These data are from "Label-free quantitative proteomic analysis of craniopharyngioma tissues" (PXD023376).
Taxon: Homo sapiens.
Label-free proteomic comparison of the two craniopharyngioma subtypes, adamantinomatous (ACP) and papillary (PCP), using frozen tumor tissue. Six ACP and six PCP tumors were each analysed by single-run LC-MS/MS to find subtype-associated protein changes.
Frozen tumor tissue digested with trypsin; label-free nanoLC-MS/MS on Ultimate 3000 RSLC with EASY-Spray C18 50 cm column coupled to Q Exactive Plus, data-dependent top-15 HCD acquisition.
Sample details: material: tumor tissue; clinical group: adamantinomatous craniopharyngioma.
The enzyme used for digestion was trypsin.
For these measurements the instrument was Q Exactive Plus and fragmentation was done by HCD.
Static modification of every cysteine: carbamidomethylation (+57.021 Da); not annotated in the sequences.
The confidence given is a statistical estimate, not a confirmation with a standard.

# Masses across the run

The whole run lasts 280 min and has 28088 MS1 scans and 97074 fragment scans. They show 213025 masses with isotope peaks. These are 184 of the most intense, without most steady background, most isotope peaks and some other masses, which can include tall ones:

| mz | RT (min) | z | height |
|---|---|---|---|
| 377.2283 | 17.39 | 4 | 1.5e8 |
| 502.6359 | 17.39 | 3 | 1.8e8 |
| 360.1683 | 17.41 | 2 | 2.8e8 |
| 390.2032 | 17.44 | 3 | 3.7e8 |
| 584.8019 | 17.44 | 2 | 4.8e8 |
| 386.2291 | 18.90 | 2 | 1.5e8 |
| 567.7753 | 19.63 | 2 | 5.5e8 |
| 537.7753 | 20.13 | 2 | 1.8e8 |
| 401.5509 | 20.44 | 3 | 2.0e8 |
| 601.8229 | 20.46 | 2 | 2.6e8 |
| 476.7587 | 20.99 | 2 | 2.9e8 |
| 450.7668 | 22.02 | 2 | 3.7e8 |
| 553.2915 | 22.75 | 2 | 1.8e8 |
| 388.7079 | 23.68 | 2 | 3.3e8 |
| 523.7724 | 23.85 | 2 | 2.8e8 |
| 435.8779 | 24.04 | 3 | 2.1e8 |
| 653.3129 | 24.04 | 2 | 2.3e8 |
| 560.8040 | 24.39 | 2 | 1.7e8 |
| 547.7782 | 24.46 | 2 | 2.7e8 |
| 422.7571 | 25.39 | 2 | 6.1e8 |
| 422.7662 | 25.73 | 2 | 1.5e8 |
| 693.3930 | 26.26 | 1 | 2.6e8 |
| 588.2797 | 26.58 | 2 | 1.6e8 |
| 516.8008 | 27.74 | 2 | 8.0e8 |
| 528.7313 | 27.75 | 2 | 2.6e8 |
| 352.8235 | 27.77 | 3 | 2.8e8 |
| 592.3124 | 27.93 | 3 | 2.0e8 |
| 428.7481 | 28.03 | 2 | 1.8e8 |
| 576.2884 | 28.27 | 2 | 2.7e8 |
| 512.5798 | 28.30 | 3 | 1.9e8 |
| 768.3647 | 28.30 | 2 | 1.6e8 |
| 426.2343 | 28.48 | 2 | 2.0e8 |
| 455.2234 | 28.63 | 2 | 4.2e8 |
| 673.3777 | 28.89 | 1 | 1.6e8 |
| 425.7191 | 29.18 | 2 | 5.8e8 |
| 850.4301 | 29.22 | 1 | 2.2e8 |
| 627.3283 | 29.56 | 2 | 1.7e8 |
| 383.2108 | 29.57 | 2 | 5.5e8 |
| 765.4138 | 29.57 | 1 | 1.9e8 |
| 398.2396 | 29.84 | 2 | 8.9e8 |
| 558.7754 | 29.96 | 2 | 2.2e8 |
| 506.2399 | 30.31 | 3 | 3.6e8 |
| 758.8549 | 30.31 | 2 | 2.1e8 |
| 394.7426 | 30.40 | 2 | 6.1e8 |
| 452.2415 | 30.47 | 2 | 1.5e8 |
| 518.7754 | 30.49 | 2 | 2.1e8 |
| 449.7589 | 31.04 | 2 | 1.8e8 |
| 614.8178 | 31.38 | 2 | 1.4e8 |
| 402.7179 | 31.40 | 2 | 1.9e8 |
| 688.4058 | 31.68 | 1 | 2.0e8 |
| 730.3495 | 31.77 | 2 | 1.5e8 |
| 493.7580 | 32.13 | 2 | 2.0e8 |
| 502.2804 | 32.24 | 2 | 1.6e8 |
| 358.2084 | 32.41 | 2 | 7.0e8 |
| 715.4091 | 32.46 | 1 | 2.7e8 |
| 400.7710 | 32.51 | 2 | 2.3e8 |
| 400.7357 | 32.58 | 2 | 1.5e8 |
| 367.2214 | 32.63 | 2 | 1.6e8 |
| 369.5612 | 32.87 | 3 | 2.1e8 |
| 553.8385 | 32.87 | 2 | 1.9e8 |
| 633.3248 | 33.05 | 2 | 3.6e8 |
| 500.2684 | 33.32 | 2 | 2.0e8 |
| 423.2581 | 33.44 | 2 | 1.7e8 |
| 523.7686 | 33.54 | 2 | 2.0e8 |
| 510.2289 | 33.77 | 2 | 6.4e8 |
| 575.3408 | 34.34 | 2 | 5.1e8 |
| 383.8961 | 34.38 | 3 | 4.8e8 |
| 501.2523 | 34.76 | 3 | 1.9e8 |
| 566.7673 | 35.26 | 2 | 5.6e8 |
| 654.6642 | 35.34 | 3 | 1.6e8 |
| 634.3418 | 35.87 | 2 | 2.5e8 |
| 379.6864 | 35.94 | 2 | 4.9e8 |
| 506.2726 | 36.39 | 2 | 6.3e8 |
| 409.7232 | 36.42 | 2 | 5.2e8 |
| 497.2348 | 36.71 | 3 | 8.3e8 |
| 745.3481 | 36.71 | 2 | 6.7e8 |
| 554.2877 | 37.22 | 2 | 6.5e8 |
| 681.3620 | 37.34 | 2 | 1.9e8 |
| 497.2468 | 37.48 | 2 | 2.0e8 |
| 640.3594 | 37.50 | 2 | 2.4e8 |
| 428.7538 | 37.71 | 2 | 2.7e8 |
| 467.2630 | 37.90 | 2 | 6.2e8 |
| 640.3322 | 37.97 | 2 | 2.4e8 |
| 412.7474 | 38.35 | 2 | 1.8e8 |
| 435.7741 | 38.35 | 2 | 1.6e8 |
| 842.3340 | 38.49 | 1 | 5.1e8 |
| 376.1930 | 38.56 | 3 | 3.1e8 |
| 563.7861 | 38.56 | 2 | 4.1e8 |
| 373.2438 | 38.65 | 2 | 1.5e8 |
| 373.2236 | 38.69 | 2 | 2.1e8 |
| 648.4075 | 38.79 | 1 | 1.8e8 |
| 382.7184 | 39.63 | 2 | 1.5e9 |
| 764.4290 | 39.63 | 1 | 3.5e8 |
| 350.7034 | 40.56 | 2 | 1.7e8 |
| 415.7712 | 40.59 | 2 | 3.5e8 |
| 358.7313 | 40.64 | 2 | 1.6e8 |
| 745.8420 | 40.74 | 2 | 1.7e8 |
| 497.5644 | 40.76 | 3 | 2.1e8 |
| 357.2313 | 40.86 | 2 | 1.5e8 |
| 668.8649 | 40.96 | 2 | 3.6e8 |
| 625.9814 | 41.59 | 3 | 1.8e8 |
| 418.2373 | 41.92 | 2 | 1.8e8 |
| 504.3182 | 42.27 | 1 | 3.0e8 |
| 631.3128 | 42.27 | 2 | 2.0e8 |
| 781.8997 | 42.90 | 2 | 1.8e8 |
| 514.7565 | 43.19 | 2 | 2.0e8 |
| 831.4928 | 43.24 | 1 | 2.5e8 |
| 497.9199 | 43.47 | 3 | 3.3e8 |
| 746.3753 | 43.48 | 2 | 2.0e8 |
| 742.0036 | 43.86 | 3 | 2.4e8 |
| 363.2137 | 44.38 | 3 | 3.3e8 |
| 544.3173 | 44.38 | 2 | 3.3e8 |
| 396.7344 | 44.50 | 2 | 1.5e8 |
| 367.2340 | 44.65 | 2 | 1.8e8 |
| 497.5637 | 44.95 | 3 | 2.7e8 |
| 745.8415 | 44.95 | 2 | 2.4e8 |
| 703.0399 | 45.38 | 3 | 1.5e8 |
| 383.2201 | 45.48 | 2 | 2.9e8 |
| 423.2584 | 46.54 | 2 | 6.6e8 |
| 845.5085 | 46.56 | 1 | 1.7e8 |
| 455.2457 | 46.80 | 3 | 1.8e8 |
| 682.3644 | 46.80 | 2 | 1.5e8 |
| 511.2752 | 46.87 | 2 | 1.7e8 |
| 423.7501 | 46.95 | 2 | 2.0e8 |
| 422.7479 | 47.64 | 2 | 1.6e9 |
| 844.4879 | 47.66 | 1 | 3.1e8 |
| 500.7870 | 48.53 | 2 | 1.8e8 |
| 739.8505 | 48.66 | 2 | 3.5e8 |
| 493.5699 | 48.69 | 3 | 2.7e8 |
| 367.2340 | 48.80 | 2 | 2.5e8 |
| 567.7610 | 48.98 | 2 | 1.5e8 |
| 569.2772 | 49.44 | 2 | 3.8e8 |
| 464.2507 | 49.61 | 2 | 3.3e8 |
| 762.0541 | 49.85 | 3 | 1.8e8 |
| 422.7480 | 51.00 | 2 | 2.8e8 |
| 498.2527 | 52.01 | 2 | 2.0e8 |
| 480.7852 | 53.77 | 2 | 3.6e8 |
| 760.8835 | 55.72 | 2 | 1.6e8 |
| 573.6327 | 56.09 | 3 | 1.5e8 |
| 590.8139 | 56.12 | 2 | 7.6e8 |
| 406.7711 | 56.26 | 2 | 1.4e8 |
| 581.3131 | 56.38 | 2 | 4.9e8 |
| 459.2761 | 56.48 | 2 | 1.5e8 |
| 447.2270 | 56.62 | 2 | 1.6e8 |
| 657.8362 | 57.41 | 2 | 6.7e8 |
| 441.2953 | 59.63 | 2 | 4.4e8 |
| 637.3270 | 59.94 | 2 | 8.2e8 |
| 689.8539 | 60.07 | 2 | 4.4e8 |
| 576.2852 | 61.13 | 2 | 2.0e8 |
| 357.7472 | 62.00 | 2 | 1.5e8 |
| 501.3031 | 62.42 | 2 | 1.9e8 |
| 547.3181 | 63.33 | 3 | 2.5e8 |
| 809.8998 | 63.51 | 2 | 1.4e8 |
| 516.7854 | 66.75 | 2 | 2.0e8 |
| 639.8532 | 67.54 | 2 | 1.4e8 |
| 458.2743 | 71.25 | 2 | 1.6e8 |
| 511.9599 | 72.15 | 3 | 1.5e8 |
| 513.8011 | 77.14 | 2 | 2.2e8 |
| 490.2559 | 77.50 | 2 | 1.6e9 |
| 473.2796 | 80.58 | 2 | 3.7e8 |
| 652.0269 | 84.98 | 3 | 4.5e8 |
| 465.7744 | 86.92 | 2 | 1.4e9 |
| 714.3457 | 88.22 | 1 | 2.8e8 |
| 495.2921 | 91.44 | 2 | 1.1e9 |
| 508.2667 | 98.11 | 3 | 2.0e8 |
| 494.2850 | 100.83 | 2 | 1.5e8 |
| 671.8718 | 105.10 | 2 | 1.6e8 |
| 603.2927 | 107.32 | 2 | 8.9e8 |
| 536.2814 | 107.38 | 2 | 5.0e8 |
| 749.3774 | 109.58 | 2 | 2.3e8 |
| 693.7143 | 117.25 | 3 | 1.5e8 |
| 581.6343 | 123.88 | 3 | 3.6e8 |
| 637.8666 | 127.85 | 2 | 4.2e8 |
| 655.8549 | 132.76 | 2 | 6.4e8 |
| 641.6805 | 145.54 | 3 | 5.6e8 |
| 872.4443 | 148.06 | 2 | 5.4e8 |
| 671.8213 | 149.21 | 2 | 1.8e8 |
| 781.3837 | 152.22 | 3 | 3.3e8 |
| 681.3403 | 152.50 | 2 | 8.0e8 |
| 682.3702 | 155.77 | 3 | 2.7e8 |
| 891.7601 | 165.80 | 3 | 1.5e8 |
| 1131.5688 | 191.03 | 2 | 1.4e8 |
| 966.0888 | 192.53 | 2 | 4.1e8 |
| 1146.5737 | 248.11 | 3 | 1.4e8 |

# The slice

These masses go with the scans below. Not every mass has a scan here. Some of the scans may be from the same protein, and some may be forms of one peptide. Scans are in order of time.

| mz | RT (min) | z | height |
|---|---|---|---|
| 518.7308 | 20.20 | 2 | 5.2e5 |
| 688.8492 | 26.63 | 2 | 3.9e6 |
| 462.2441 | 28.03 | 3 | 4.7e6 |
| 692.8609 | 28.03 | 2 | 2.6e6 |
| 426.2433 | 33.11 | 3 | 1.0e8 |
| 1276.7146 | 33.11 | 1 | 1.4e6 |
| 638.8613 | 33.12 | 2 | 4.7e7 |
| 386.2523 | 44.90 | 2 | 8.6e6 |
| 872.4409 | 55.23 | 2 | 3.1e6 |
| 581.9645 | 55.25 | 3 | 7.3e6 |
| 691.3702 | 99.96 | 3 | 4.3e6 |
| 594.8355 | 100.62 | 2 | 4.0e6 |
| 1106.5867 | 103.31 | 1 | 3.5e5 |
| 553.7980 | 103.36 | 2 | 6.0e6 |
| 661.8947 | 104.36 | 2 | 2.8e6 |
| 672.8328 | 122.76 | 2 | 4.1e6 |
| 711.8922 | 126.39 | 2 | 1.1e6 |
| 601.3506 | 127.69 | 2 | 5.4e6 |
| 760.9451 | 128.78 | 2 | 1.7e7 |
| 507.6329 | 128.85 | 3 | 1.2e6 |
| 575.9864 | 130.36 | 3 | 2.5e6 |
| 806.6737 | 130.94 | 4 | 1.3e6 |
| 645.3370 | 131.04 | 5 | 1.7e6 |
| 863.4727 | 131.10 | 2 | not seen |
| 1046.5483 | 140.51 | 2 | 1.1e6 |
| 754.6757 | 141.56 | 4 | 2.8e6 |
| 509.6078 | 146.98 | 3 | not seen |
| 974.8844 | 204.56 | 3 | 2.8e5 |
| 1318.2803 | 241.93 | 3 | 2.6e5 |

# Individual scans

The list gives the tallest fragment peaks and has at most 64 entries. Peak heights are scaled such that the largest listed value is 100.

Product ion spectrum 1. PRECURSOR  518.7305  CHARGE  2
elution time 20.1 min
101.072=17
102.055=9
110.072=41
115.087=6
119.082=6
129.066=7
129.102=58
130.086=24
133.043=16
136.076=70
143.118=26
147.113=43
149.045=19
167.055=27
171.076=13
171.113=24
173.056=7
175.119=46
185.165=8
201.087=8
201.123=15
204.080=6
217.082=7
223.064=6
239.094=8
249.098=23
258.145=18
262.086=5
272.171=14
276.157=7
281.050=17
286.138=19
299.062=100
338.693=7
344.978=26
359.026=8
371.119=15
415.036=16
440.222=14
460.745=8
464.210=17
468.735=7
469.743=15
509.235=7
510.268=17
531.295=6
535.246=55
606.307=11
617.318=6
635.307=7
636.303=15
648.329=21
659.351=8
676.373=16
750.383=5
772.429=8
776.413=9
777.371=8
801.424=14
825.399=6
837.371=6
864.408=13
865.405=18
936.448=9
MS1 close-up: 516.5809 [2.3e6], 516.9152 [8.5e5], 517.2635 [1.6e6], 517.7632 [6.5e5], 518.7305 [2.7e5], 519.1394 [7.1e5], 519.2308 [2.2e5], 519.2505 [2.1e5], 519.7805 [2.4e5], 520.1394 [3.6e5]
Putative peptide: DGSEIASSDR
ID confidence: very high
Fragment matches: 102.055 = imm E | 173.056 = b2 | 175.119 = y1 | 371.119 = b4-H2O | 464.210 = y4 | 535.246 = y5 | 648.329 = y6 | 777.371 = y7 | 864.408 = y8

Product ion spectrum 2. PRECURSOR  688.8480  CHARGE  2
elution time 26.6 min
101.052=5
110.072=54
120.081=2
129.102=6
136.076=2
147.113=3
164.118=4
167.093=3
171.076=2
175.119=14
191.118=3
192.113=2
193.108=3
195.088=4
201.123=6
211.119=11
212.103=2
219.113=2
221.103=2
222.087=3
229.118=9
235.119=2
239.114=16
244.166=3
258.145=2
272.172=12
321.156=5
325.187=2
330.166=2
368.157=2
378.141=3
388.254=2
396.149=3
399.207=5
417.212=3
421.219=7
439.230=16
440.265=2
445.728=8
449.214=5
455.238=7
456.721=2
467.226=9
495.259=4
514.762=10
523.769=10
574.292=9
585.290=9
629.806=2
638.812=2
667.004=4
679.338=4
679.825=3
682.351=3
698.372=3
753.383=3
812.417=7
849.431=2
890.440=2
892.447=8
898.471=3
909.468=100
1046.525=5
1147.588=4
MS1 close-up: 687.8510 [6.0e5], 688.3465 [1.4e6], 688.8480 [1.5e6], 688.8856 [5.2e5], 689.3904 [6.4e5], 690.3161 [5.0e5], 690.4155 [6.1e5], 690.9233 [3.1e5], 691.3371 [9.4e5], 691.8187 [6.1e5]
Putative peptide: VETHPNIWSHR picked at isotope +1
ID confidence: very high
Fragment matches: 110.072 = imm H | 175.119 = y1 | 201.123 = a2 | 211.119 = internal TH-CO | 212.103 = internal PN | 221.103 = internal TH-H2O | 229.118 = b2 | 235.119 = internal HP | 239.114 = internal TH | 325.187 = internal PNI | 330.166 = b3 | 368.157 = internal ETH | 399.207 = y3 | 439.230 = a4 | 449.214 = b4-H2O | 455.238 = y7++ | 467.226 = b4 | 514.762 = y8-H2O++ | 523.769 = y8++ | 574.292 = y9++ | 585.290 = y4 | 629.806 = y10-H2O++ | 638.812 = y10++ | 679.338 = prec-H2O++ | 698.372 = y5 | 812.417 = y6 | 892.447 = y7-NH3 | 909.468 = y7 | 1046.525 = y8

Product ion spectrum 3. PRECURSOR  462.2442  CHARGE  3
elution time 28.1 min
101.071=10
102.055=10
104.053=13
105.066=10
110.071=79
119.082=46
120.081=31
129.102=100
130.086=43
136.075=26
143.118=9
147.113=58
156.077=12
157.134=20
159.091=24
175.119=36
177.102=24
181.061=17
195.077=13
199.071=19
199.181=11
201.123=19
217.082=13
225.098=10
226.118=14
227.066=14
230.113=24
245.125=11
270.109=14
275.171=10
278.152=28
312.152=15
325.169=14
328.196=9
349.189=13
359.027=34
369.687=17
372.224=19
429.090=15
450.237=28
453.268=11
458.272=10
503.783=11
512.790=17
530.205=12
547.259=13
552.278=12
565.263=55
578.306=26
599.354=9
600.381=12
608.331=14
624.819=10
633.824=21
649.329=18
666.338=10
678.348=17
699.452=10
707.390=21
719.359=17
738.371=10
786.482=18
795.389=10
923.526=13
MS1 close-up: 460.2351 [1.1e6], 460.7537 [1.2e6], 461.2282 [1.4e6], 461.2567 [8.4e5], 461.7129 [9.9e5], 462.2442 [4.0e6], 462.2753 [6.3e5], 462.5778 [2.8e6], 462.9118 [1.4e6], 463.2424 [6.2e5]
Putative peptide: TQMTWIRPSHK
ID confidence: high
Fragment matches: 101.071 = imm Q | 104.053 = imm M | 110.071 = imm H | 129.102 = y1-H2O | 130.086 = y1-NH3 | 147.113 = y1 | 159.091 = imm W | 177.102 = y3-H2O++ | 226.118 = y4-NH3++ | 230.113 = b2 | 503.783 = y8-H2O++ | 512.790 = y8++ | 578.306 = y9++ | 633.824 = y10-NH3++ | 923.526 = y7

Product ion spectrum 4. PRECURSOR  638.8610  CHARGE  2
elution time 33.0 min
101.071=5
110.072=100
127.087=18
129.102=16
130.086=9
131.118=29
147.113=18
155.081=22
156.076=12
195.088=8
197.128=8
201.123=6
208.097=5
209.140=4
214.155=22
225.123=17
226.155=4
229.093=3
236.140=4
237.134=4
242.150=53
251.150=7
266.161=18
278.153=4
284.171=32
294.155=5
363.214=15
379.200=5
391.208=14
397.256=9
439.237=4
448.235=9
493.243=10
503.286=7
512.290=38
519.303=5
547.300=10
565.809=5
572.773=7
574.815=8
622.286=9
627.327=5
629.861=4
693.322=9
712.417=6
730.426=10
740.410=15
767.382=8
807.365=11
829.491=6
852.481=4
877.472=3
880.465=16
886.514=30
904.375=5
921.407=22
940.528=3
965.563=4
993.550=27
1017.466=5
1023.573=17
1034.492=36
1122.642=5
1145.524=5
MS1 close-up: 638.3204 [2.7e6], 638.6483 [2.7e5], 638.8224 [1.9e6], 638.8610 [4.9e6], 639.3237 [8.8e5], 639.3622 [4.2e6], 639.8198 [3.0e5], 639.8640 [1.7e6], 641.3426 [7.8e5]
Putative peptide: GPVHGVGYILHK
ID confidence: very high
Fragment matches: 110.072 = imm H | 127.087 = a2 | 129.102 = y1-H2O | 130.086 = y1-NH3 | 147.113 = y1 | 155.081 = b2 | 195.088 = internal HG | 197.128 = internal PV | 209.140 = internal VH-CO | 226.155 = a3 | 236.140 = b3-H2O | 237.134 = internal VH | 251.150 = internal LH | 266.161 = y2-H2O | 284.171 = y2 | 294.155 = internal VHG | 363.214 = a4 | 391.208 = b4 | 397.256 = y3 | 512.290 = y9++ | 519.303 = a6 | 547.300 = b6 | 565.809 = b11++ | 629.861 = prec-H2O++ | 730.426 = y6 | 767.382 = b8 | 829.491 = y7 | 880.465 = b9 | 886.514 = y8 | 993.550 = b10 | 1023.573 = y9 | 1122.642 = y10

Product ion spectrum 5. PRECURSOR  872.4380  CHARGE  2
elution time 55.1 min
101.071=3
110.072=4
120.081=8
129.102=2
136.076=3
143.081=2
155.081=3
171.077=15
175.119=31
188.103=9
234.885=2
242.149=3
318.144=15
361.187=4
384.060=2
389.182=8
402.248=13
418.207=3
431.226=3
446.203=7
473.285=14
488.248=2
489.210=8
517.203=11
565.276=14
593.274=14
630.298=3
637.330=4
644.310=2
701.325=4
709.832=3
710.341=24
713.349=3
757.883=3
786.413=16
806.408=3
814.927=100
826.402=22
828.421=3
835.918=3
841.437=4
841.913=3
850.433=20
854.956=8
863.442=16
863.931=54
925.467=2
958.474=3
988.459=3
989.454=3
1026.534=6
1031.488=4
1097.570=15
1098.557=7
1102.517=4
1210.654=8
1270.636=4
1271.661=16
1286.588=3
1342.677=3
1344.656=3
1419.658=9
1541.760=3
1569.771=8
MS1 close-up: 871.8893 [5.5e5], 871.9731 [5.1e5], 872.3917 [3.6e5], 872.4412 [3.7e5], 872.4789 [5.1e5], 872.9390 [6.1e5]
Putative peptide: DGTGWIATRPASEQVR
ID confidence: high
Fragment matches: 101.071 = imm Q | 175.119 = y1 | 402.248 = y3 | 489.210 = a5 | 517.203 = b5 | 630.298 = b6 | 701.325 = b7 | 786.413 = y7 | 806.408 = y15-NH3++ | 814.927 = y15++ | 863.442 = prec-H2O++ | 863.931 = prec-NH3++ | 958.474 = b9 | 1026.534 = y9-NH3 | 1097.570 = y10-NH3 | 1210.654 = y11-NH3 | 1541.760 = a15 | 1569.771 = b15

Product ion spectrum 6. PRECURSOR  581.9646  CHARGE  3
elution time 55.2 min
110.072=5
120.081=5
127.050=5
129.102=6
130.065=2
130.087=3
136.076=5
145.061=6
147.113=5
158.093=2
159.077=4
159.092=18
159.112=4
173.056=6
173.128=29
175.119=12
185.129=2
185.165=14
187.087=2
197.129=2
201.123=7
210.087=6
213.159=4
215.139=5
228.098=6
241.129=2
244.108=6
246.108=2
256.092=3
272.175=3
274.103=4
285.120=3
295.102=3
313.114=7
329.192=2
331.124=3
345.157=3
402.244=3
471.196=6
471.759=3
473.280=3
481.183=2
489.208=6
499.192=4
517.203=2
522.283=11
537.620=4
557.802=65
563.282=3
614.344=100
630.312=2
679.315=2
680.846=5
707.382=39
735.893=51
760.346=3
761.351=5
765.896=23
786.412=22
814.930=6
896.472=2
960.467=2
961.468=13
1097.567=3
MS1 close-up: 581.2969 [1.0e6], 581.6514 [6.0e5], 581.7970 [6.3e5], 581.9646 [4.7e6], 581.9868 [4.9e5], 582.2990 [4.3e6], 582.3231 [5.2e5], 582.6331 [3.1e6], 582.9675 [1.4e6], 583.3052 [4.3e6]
The same neutral mass as scan 5, in a different charge state and at about the same time. Shared peaks include scan 5's b5, y1, y3, y7 and y15++.
Putative peptide: DGTGWIATRPASEQVR
ID confidence: very high
Fragment matches: 145.061 = a2 | 158.093 = y1-NH3 | 159.077 = internal GT | 159.092 = imm W | 173.056 = b2 | 175.119 = y1 | 185.129 = internal IA | 244.108 = internal GW | 246.108 = a3 | 256.092 = b3-H2O | 274.103 = b3 | 313.114 = b4-H2O | 329.192 = internal ATR | 331.124 = b4 | 345.157 = internal TGW | 402.244 = y3 | 471.759 = y8++ | 489.208 = a5 | 499.192 = b5-H2O | 517.203 = b5 | 522.283 = y9++ | 557.802 = y10++ | 614.344 = y11++ | 707.382 = y12++ | 735.893 = y13++ | 786.412 = y7 | 814.930 = y15++ | 1097.567 = y10-NH3

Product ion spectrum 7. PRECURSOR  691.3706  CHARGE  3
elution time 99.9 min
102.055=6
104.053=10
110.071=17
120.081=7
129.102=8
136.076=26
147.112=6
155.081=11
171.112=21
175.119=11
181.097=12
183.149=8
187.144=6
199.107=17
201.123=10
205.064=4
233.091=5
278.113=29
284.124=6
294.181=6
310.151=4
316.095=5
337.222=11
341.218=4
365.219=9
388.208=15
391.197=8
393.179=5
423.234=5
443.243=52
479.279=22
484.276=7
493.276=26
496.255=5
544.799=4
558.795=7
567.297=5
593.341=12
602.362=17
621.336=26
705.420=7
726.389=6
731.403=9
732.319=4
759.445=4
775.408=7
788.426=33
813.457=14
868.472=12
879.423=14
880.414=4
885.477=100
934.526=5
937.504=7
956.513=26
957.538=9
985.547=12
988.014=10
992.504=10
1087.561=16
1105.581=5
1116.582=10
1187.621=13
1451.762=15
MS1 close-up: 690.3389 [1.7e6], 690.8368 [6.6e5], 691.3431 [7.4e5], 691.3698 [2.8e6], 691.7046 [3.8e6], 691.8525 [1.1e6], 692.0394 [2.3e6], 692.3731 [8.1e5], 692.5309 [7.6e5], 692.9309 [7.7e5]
Putative peptide: PTLTAHPGPIMAPGESLNLR
ID confidence: very high
Fragment matches: 102.055 = imm E | 104.053 = imm M | 110.071 = imm H | 155.081 = internal PG | 171.112 = a2 | 175.119 = y1 | 181.097 = b2-H2O | 199.107 = b2 | 201.123 = internal SL | 284.124 = internal PGE | 294.181 = b3-H2O | 310.151 = internal TAH | 341.218 = internal LNL | 365.219 = internal PGPI | 388.208 = b8++ | 423.234 = internal LTAH | 443.243 = y8++ | 484.276 = b5 | 493.276 = b10++ | 496.255 = internal PGPIM | 558.795 = b11++ | 567.297 = internal PGPIMA | 593.341 = a6 | 602.362 = y5 | 621.336 = b6 | 726.389 = y14++ | 731.403 = y6 | 775.408 = b8 | 788.426 = y7 | 885.477 = y8 | 937.504 = y18++ | 956.513 = y9 | 985.547 = b10 | 988.014 = y19++ | 1087.561 = y10 | 1116.582 = b11 | 1187.621 = b12 | 1451.762 = y14

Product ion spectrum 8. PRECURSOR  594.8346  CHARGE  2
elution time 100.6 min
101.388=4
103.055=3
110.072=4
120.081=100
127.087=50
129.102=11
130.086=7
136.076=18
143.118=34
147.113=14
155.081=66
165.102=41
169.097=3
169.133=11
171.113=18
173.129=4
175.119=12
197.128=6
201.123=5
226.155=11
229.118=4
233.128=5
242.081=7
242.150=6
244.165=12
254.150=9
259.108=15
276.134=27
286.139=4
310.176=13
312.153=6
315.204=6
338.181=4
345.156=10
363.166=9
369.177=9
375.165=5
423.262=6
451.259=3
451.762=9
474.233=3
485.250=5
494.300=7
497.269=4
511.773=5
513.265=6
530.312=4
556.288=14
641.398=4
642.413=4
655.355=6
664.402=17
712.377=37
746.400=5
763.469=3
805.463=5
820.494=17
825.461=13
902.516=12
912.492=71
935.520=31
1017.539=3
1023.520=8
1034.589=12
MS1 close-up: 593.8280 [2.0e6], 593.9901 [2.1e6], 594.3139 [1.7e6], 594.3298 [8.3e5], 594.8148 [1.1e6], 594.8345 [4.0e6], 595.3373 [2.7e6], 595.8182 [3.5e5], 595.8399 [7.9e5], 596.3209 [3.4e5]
Putative peptide: GPVDGVGLALYK
ID confidence: very high
Fragment matches: 127.087 = a2 | 129.102 = y1-H2O | 130.086 = y1-NH3 | 136.076 = imm Y | 147.113 = y1 | 155.081 = b2 | 226.155 = a3 | 242.150 = internal GLA | 254.150 = b3 | 310.176 = y2 | 312.153 = internal PVD | 369.177 = b4 | 423.262 = y3 | 494.300 = y4 | 664.402 = y6 | 763.469 = y7 | 820.494 = y8 | 935.520 = y9 | 1034.589 = y10

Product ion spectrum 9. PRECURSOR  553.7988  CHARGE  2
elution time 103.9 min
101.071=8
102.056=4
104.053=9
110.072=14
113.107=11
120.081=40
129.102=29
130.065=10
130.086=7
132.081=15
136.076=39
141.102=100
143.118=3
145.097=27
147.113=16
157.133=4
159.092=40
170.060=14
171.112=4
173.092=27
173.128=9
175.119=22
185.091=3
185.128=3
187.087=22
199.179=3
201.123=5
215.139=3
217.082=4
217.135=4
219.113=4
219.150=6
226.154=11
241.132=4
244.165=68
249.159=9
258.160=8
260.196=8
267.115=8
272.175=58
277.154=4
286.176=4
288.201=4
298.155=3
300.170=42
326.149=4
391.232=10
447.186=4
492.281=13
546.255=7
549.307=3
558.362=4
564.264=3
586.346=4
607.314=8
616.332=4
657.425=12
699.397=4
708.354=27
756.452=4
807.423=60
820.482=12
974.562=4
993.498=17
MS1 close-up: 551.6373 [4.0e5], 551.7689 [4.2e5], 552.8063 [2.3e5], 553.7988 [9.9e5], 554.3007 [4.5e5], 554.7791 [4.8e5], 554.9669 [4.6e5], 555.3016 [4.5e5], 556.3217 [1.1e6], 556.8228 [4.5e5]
Putative peptide: IWVTDTFPK
ID confidence: very high
Fragment matches: 120.081 = imm F | 129.102 = y1-H2O | 130.086 = y1-NH3 | 147.113 = y1 | 159.092 = imm W | 173.128 = internal VT-CO | 201.123 = internal VT | 217.082 = internal TD | 226.154 = y2-H2O | 244.165 = y2 | 272.175 = a2 | 300.170 = b2 | 391.232 = y3 | 492.281 = y4 | 708.354 = y6 | 807.423 = y7 | 993.498 = y8

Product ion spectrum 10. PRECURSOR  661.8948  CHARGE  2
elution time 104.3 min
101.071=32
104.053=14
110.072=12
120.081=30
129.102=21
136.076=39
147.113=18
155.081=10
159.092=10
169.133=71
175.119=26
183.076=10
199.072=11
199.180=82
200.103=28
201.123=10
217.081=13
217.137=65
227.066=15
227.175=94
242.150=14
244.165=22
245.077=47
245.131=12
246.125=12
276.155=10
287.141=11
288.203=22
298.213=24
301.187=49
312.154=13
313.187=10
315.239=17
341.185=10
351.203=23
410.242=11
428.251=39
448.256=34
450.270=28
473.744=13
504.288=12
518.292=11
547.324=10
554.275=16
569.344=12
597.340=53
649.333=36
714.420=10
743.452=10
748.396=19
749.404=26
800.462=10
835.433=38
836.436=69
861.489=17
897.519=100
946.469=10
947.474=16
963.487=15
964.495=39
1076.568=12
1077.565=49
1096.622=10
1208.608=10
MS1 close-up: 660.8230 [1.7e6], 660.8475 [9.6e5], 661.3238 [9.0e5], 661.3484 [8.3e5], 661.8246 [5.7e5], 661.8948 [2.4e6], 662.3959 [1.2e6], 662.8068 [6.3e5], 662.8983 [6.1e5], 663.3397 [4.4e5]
Putative peptide: LLAQPGPVVFPGK
ID confidence: very high
Fragment matches: 101.071 = imm Q | 120.081 = imm F | 129.102 = y1-H2O | 147.113 = y1 | 199.180 = a2 | 227.175 = b2 | 298.213 = b3 | 301.187 = y3 | 313.187 = internal LAQ | 351.203 = internal PGPV | 410.242 = internal LAQP | 448.256 = y4 | 450.270 = internal PGPVV | 547.324 = y5 | 597.340 = internal PGPVVF | 743.452 = y7 | 800.462 = y8 | 897.519 = y9 | 1096.622 = y11

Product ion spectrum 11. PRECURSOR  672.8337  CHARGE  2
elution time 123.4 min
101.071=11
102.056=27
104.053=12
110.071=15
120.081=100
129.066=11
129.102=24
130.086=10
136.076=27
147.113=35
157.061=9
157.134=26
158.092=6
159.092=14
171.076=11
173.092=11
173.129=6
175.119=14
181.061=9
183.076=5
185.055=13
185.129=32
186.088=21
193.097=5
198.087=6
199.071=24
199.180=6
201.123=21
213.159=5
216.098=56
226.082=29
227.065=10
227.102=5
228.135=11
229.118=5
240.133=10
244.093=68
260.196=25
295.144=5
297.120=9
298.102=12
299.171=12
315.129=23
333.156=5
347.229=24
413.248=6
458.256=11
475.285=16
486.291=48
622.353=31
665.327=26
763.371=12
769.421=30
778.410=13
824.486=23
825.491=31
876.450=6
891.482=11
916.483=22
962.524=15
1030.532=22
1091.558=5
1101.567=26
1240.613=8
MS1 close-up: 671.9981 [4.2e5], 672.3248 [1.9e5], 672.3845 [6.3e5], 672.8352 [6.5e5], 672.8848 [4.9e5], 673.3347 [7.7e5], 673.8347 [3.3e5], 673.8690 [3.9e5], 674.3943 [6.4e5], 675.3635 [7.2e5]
Putative peptide: NEANFFFQSLK
ID confidence: very high
Fragment matches: 101.071 = imm Q | 102.056 = imm E | 120.081 = imm F | 129.102 = y1-H2O | 130.086 = y1-NH3 | 147.113 = y1 | 158.092 = internal AN-CO | 173.129 = internal SL-CO | 186.088 = internal AN | 201.123 = internal SL | 216.098 = a2 | 226.082 = b2-H2O | 227.065 = b2-NH3 | 244.093 = b2 | 260.196 = y2 | 295.144 = internal FF | 297.120 = b3-H2O | 298.102 = b3-NH3 | 315.129 = b3 | 333.156 = internal ANF | 347.229 = y3 | 458.256 = y4-NH3 | 475.285 = y4 | 622.353 = y5 | 769.421 = y6 | 916.483 = y7 | 1030.532 = y8 | 1101.567 = y9

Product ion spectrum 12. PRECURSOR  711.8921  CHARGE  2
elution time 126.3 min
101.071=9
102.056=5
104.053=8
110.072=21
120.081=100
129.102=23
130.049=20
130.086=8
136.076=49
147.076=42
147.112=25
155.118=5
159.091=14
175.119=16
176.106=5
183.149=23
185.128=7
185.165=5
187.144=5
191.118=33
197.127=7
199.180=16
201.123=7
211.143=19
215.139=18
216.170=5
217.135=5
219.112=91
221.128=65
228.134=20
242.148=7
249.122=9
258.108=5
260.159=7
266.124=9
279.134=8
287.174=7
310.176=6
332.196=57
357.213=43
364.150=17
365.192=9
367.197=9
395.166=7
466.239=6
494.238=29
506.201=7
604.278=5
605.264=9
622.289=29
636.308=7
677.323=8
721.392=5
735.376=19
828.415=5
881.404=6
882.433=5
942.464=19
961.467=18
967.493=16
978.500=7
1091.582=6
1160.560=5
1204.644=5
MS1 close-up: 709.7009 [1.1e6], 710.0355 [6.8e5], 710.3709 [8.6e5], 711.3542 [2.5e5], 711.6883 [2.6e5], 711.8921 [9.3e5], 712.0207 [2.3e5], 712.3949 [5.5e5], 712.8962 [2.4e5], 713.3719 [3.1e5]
Putative peptide: FALLQEGAHVPLQ
ID confidence: very high
Fragment matches: 101.071 = imm Q | 102.056 = imm E | 110.072 = imm H | 120.081 = imm F | 130.049 = y1-NH3 | 147.076 = y1 | 183.149 = internal PL-CO | 185.128 = internal AL | 191.118 = a2 | 197.127 = internal VP | 211.143 = internal PL | 219.112 = b2 | 242.148 = y2-H2O | 258.108 = internal QE | 260.159 = y2 | 266.124 = internal GAH | 332.196 = b3 | 357.213 = y3 | 365.192 = internal GAHV | 395.166 = internal EGAH | 721.392 = y7 | 961.467 = y9-NH3 | 967.493 = b9 | 978.500 = y9 | 1091.582 = y10

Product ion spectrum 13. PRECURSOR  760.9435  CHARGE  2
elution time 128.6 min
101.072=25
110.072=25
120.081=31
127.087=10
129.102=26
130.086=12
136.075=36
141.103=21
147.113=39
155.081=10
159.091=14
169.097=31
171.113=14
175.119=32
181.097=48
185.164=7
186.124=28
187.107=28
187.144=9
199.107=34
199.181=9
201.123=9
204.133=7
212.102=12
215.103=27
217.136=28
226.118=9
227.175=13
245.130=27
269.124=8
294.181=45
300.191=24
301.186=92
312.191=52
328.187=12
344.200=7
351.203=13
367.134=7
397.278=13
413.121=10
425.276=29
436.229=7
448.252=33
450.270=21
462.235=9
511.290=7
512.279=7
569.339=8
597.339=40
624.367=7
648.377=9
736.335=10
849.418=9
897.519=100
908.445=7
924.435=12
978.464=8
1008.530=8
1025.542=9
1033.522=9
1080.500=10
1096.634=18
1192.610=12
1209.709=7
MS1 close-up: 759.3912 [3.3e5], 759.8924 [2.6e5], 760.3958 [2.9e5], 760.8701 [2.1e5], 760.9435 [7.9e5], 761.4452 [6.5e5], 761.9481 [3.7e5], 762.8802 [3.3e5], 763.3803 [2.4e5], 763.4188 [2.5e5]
Relative to scan 10, this peptide measures about 198.10 Da heavier. Recurring here: that scan's y1, y3, y4 and y9. Shifted by that mass: that scan's b2 to 425.276 (b4 here).
Putative peptide: PTLLAQPGPVVFPGK
ID confidence: very high
Fragment matches: 101.072 = imm Q | 120.081 = imm F | 127.087 = internal PG-CO | 129.102 = y1-H2O | 130.086 = y1-NH3 | 147.113 = y1 | 155.081 = internal PG | 171.113 = a2 | 181.097 = b2-H2O | 186.124 = y2-H2O | 187.107 = y2-NH3 | 199.107 = b2 | 199.181 = internal LL-CO | 204.133 = y2 | 226.118 = internal QP | 227.175 = internal LL | 245.130 = internal FP | 294.181 = b3-H2O | 301.186 = y3 | 312.191 = b3 | 351.203 = internal PGPV | 397.278 = a4 | 425.276 = b4 | 448.252 = y4 | 450.270 = internal PGPVV | 597.339 = internal PGPVVF | 624.367 = b6 | 897.519 = y9

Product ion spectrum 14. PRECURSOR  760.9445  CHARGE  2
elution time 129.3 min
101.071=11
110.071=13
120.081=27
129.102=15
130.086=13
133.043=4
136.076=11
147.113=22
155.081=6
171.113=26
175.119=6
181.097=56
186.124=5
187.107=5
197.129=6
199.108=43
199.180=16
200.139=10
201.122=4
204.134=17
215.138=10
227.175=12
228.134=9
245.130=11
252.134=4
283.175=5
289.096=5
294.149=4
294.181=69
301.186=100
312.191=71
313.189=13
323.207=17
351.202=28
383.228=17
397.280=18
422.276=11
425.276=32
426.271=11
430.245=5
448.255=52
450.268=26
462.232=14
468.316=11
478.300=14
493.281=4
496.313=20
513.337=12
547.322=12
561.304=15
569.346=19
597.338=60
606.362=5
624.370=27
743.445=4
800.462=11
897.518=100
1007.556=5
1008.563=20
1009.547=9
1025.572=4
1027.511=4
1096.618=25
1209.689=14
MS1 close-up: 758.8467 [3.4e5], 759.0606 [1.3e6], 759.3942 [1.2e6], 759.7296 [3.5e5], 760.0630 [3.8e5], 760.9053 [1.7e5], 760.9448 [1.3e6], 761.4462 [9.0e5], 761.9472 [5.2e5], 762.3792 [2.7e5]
The same precursor as scan 13. Shared peaks include that scan's b3, b4, b6, y1, y2, y3, y4 and y9.
Putative peptide: PTLLAQPGPVVFPGK
ID confidence: very high
Fragment matches: 101.071 = imm Q | 120.081 = imm F | 129.102 = y1-H2O | 130.086 = y1-NH3 | 147.113 = y1 | 155.081 = internal PG | 171.113 = a2 | 181.097 = b2-H2O | 186.124 = y2-H2O | 187.107 = y2-NH3 | 197.129 = internal PV | 199.108 = b2 | 199.180 = internal LL-CO | 204.134 = y2 | 215.138 = internal TL | 227.175 = internal LL | 245.130 = internal FP | 252.134 = internal PGP | 283.175 = y3-H2O | 294.181 = b3-H2O | 301.186 = y3 | 312.191 = b3 | 351.202 = internal PGPV | 397.280 = a4 | 425.276 = b4 | 426.271 = internal LLAQ | 430.245 = y4-H2O | 448.255 = y4 | 450.268 = internal PGPVV | 468.316 = a5 | 478.300 = b5-H2O | 496.313 = b5 | 547.322 = y5 | 597.338 = internal PGPVVF | 606.362 = b6-H2O | 624.370 = b6 | 743.445 = y7 | 800.462 = y8 | 897.518 = y9 | 1025.572 = y10 | 1096.618 = y11 | 1209.689 = y12

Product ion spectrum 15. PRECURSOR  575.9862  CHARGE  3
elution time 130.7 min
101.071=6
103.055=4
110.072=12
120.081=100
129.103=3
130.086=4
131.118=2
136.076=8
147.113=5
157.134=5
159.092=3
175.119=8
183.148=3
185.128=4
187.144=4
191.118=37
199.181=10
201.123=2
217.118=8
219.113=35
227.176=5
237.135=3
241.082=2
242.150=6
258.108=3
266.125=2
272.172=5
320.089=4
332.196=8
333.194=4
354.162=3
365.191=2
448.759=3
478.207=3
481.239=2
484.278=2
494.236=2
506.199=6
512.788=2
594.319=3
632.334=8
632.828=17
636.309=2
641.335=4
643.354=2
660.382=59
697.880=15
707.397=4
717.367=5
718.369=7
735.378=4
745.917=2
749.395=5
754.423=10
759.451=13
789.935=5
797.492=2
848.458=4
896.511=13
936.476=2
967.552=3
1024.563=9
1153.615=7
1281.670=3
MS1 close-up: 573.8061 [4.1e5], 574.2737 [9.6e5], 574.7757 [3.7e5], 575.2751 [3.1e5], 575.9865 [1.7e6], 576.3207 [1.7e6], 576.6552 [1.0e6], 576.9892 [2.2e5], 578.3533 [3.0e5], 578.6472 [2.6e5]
Relative to scan 12, this peptide measures about 303.17 Da heavier. Shared peaks include scan 12's b2 and b3. Moved by the same mass: scan 12's y3 to 660.382 (y5 here), y7 to 1024.563 (y9 here), y9 to 1281.670 (y11 here).
Putative peptide: FALLQEGAHVPLQFR
ID confidence: very high
Fragment matches: 101.071 = imm Q | 110.072 = imm H | 120.081 = imm F | 157.134 = internal AL-CO | 175.119 = y1 | 185.128 = internal AL | 191.118 = a2 | 199.181 = internal LL-CO | 219.113 = b2 | 227.176 = internal LL | 237.135 = internal HV | 242.150 = internal LQ | 258.108 = internal QE | 266.125 = internal GAH | 332.196 = b3 | 365.191 = internal GAHV | 448.759 = y7++ | 484.278 = y8++ | 512.788 = y9++ | 632.334 = y11-H2O++ | 632.828 = y11-NH3++ | 641.335 = y11++ | 643.354 = y5-NH3 | 660.382 = y5 | 697.880 = y12++ | 754.423 = y13++ | 759.451 = y6 | 789.935 = y14++ | 896.511 = y7 | 967.552 = y8 | 1024.563 = y9 | 1153.615 = y10 | 1281.670 = y11

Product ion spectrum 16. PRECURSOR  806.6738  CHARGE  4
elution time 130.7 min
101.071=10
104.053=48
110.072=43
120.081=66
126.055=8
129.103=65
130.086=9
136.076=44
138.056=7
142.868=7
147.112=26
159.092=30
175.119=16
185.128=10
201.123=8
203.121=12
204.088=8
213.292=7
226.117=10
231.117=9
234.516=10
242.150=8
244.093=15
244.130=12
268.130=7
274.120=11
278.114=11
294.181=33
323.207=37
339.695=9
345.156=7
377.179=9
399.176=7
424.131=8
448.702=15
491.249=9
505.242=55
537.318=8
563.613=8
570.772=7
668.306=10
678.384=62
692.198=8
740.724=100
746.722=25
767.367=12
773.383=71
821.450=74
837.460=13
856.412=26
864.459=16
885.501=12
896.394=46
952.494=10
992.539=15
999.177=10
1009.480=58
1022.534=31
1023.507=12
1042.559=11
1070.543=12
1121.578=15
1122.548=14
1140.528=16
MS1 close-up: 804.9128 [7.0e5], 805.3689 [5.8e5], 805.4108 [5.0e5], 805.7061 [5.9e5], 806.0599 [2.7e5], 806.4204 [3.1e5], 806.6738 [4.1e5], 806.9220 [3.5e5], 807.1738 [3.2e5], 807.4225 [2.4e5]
Putative peptide: MPSHNTVELMVVDKPPKPSLSAWPSTVFK picked at isotope +1
ID confidence: high
Fragment matches: 104.053 = imm M | 110.072 = imm H | 120.081 = imm F | 129.103 = y1-H2O | 130.086 = y1-NH3 | 147.112 = y1 | 159.092 = imm W | 201.123 = internal TV | 203.121 = internal MV-CO | 231.117 = internal MV | 244.130 = internal DK | 294.181 = y2 | 323.207 = internal KPP | 339.695 = y6++ | 345.156 = internal SAW | 448.702 = b8++ | 505.242 = b9++ | 678.384 = y6 | 821.450 = y15++ | 864.459 = y7 | 885.501 = y16++ | 896.394 = b8 | 952.494 = b17++ | 992.539 = y18++ | 1009.480 = b9 | 1022.534 = y9 | 1140.528 = b10

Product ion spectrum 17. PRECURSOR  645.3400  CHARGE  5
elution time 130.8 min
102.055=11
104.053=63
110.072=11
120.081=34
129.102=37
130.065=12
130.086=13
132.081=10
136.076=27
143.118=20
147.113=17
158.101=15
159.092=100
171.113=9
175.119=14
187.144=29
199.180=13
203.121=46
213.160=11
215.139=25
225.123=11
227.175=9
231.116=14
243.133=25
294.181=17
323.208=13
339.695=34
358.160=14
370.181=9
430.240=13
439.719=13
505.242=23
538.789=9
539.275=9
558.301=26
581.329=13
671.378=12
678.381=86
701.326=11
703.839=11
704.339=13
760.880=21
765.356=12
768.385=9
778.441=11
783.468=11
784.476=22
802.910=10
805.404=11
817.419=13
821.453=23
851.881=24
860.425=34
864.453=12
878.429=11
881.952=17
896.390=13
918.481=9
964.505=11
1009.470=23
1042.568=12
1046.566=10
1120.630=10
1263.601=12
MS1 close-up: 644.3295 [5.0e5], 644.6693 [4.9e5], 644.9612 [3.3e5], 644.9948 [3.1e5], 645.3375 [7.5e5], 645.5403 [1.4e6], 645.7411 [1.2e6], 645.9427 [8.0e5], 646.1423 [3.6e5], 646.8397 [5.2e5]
Putative peptide: MPSHNTVELMVVDKPPKPSLSAWPSTVFK
ID confidence: high
Fragment matches: 102.055 = imm E | 104.053 = imm M | 110.072 = imm H | 120.081 = imm F | 129.102 = y1-H2O | 130.086 = y1-NH3 | 147.113 = y1 | 159.092 = imm W | 294.181 = y2 | 323.208 = internal KPP | 339.695 = y6++ | 505.242 = b9++ | 581.329 = y5 | 678.381 = y6 | 821.453 = y15++ | 864.453 = y7 | 896.390 = b8 | 1009.470 = b9

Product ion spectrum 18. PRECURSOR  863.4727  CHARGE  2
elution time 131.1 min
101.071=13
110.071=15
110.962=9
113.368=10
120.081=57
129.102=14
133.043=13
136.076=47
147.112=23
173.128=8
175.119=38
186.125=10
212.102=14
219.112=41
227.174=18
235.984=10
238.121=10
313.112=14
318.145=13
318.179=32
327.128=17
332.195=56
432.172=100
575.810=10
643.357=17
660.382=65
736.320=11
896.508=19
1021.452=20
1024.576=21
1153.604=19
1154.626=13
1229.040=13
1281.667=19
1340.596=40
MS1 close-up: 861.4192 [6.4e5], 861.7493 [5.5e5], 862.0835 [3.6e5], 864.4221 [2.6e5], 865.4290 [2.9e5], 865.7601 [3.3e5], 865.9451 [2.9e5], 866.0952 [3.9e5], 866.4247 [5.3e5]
The same neutral mass as scan 15, in a different charge state and at about the same time. Recurring here: scan 15's b2, b3, y1, y5, y7, y9, y10 and y11.
Putative peptide: FALLQEGAHVPLQFR
ID confidence: very high
Fragment matches: 101.071 = imm Q | 110.071 = imm H | 120.081 = imm F | 175.119 = y1 | 219.112 = b2 | 227.174 = internal LL | 332.195 = b3 | 643.357 = y5-NH3 | 660.382 = y5 | 896.508 = y7 | 1024.576 = y9 | 1153.604 = y10 | 1281.667 = y11

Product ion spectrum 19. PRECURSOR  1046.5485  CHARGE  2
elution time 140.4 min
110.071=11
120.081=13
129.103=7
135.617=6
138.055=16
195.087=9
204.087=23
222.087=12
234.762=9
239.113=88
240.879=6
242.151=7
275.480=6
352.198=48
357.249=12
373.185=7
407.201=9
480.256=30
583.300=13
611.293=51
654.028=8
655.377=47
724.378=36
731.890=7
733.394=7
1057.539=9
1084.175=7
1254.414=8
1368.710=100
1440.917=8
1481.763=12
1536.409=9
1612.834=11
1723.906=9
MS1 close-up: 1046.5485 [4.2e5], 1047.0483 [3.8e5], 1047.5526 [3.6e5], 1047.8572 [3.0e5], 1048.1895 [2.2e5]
Putative peptide: THIQMLPTLWSEPSNPLK
ID confidence: high
Fragment matches: 110.071 = imm H | 129.103 = y1-H2O | 239.113 = b2 | 242.151 = internal IQ | 352.198 = b3 | 357.249 = y3 | 480.256 = b4 | 583.300 = a5 | 611.293 = b5 | 655.377 = y6 | 724.378 = b6 | 1057.539 = y9 | 1368.710 = y12 | 1612.834 = y14

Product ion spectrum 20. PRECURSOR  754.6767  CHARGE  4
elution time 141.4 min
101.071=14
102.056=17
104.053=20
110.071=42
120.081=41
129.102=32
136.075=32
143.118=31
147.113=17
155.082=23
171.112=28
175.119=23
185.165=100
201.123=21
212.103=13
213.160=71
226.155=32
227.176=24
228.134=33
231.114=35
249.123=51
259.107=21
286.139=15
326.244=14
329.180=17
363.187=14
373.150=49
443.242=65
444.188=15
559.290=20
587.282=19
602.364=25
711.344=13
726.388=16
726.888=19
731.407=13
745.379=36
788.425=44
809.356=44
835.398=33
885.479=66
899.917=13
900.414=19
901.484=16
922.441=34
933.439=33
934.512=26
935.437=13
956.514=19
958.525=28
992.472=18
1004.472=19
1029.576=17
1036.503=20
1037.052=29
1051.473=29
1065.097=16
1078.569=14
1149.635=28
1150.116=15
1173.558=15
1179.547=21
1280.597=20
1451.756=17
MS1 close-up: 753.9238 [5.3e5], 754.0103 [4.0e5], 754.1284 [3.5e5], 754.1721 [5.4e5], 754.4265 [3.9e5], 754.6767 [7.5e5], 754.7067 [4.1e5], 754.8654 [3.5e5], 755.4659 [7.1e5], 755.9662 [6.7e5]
Putative peptide: LVVAGLYPKPTLTAHPGPIMAPGESLNLR picked at isotope +3
ID confidence: high
Fragment matches: 102.056 = imm E | 104.053 = imm M | 110.071 = imm H | 136.075 = imm Y | 175.119 = y1 | 185.165 = a2 | 213.160 = b2 | 228.134 = internal VAG | 443.242 = y8++ | 602.364 = y5 | 726.388 = y14++ | 726.888 = y14++ isotope | 731.407 = y6 | 788.425 = y7 | 885.479 = y8 | 956.514 = y9 | 1451.756 = y14

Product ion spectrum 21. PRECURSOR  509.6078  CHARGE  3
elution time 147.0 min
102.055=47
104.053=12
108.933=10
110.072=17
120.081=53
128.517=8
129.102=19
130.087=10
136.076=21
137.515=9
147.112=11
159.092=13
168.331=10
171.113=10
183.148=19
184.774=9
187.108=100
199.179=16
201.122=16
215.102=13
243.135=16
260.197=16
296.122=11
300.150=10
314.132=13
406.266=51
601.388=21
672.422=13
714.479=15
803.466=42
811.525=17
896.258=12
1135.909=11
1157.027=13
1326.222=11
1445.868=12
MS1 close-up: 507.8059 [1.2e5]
Putative peptide: WSEPSEPLELVIK
ID confidence: high
Fragment matches: 102.055 = imm E | 129.102 = y1-H2O | 130.087 = y1-NH3 | 147.112 = y1 | 159.092 = imm W | 260.197 = y2 | 296.122 = internal SEP-H2O | 314.132 = internal SEP | 406.266 = y7++ | 601.388 = y5 | 714.479 = y6 | 811.525 = y7

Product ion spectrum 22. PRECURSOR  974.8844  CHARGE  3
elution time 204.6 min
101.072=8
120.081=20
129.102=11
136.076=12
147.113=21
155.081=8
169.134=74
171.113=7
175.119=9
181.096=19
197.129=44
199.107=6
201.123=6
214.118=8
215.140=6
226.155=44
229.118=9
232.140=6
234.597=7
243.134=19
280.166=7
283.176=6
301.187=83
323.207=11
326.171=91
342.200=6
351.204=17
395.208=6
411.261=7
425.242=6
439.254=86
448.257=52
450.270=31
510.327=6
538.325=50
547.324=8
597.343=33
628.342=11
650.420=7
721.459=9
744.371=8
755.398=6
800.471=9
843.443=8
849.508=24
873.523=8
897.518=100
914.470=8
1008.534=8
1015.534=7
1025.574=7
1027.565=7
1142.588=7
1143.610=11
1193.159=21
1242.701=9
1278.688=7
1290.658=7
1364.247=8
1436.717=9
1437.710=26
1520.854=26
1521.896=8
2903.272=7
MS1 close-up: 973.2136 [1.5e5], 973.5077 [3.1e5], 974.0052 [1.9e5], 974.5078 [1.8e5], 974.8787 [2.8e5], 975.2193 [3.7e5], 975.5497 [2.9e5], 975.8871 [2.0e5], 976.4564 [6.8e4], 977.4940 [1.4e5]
Against scan 14, this peptide measures about 1401.76 Da heavier. The peaks in common include scan 14's y1, y3, y4, y5, y8, y9 and y10.
Putative peptide: PVELVVTEFYPKPTLLAQPGPVVFPGK
ID confidence: very high
Fragment matches: 101.072 = imm Q | 120.081 = imm F | 129.102 = y1-H2O | 136.076 = imm Y | 147.113 = y1 | 155.081 = internal PG | 169.134 = a2 | 171.113 = internal PT-CO | 181.096 = internal PT-H2O | 197.129 = b2 | 199.107 = internal PT | 201.123 = internal VT | 215.140 = internal TL | 226.155 = internal PK | 229.118 = internal VE | 243.134 = internal EL | 283.176 = y3-H2O | 301.187 = y3 | 323.207 = internal PKP | 326.171 = b3 | 342.200 = internal VEL | 351.204 = internal PGPV | 411.261 = a4 | 439.254 = b4 | 448.257 = y4 | 450.270 = internal PGPVV | 510.327 = a5 | 538.325 = b5 | 547.324 = y5 | 597.343 = internal PGPVVF | 650.420 = internal PKPTLL | 800.471 = y8 | 873.523 = y17++ | 897.518 = y9 | 1025.574 = y10 | 1193.159 = y22++ | 1242.701 = y23++

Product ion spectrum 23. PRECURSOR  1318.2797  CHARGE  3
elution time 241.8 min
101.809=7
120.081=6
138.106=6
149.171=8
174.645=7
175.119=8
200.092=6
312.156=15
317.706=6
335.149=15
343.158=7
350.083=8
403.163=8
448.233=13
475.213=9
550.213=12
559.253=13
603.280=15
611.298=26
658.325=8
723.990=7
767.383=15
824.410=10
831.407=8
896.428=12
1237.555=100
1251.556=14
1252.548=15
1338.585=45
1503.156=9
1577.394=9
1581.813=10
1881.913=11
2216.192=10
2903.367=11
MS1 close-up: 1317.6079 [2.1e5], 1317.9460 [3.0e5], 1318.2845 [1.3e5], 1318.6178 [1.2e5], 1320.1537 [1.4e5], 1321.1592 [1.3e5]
Putative peptide: EGYAEPVDYQVPTGTMAIFSIDNLTPEDEGVYICR picked at isotope +3
ID confidence: high
Fragment matches: 120.081 = imm F | 175.119 = y1 | 312.156 = internal PVD | 335.149 = y2 | 343.158 = internal IDN | 403.163 = b4-H2O | 448.233 = y3 | 550.213 = b5 | 559.253 = internal PTGTMA | 603.280 = internal PVDYQ | 611.298 = y4 | 767.383 = y6 | 896.428 = y7 | 1237.555 = y10 | 1251.556 = b11 | 1338.585 = y11

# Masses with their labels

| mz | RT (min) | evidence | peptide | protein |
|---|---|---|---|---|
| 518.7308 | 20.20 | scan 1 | DGSEIASSDR | IGSF1 |
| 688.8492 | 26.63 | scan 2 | VETHPNIWSHR picked at isotope +1 | IGSF1 |
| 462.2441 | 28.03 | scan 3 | TQMTWIRPSHK | IGSF1 |
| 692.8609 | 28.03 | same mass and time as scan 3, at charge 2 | TQMTWIRPSHK | IGSF1 |
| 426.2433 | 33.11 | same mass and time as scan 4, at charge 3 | GPVHGVGYILHK | IGSF1 |
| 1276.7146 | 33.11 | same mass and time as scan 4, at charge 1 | GPVHGVGYILHK | IGSF1 |
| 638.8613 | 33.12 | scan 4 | GPVHGVGYILHK | IGSF1 |
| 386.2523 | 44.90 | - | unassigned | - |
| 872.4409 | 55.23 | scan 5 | DGTGWIATRPASEQVR | IGSF1 |
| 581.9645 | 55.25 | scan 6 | DGTGWIATRPASEQVR | IGSF1 |
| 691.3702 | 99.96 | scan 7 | PTLTAHPGPIMAPGESLNLR | IGSF1 |
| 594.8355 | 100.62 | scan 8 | GPVDGVGLALYK | IGSF1 |
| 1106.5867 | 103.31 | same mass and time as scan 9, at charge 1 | IWVTDTFPK | IGSF1 |
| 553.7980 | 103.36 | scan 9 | IWVTDTFPK | IGSF1 |
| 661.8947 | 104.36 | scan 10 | LLAQPGPVVFPGK | IGSF1 |
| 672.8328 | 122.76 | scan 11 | NEANFFFQSLK | IGSF1 |
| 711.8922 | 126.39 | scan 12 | FALLQEGAHVPLQ | IGSF1 |
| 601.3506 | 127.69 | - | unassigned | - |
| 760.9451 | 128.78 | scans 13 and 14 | PTLLAQPGPVVFPGK | IGSF1 |
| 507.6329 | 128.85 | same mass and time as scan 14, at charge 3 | PTLLAQPGPVVFPGK | IGSF1 |
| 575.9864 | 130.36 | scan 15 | FALLQEGAHVPLQFR | IGSF1 |
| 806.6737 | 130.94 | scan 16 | MPSHNTVELMVVDKPPKPSLSAWPSTVFK picked at isotope +1 | IGSF1 |
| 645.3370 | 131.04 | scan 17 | MPSHNTVELMVVDKPPKPSLSAWPSTVFK | IGSF1 |
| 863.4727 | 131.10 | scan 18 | FALLQEGAHVPLQFR | IGSF1 |
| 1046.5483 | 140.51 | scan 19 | THIQMLPTLWSEPSNPLK | IGSF1 |
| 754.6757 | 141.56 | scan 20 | LVVAGLYPKPTLTAHPGPIMAPGESLNLR picked at isotope +3 | IGSF1 |
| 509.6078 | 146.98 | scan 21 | WSEPSEPLELVIK | IGSF1 |
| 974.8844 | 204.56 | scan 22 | PVELVVTEFYPKPTLLAQPGPVVFPGK | IGSF1 |
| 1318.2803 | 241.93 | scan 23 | EGYAEPVDYQVPTGTMAIFSIDNLTPEDEGVYICR picked at isotope +3 | IGSF1 |

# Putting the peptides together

- Scans 1, 2, 3, 4, 5, 6, 7, 8, 9, 10, 11, 12, 13, 14, 15, 16, 17, 18, 19, 20, 21, 22 and 23: 19 peptides of Immunoglobulin superfamily member 1 (IGSF1, Q8N6C5). These scans cover residues 75-85, 166-247, 277-287, 314-322, 345-356, 404-432, 488-498, 627-642, 761-773, 813-822, 863-889, 904-918 and 993-1004 of its 1336 residues.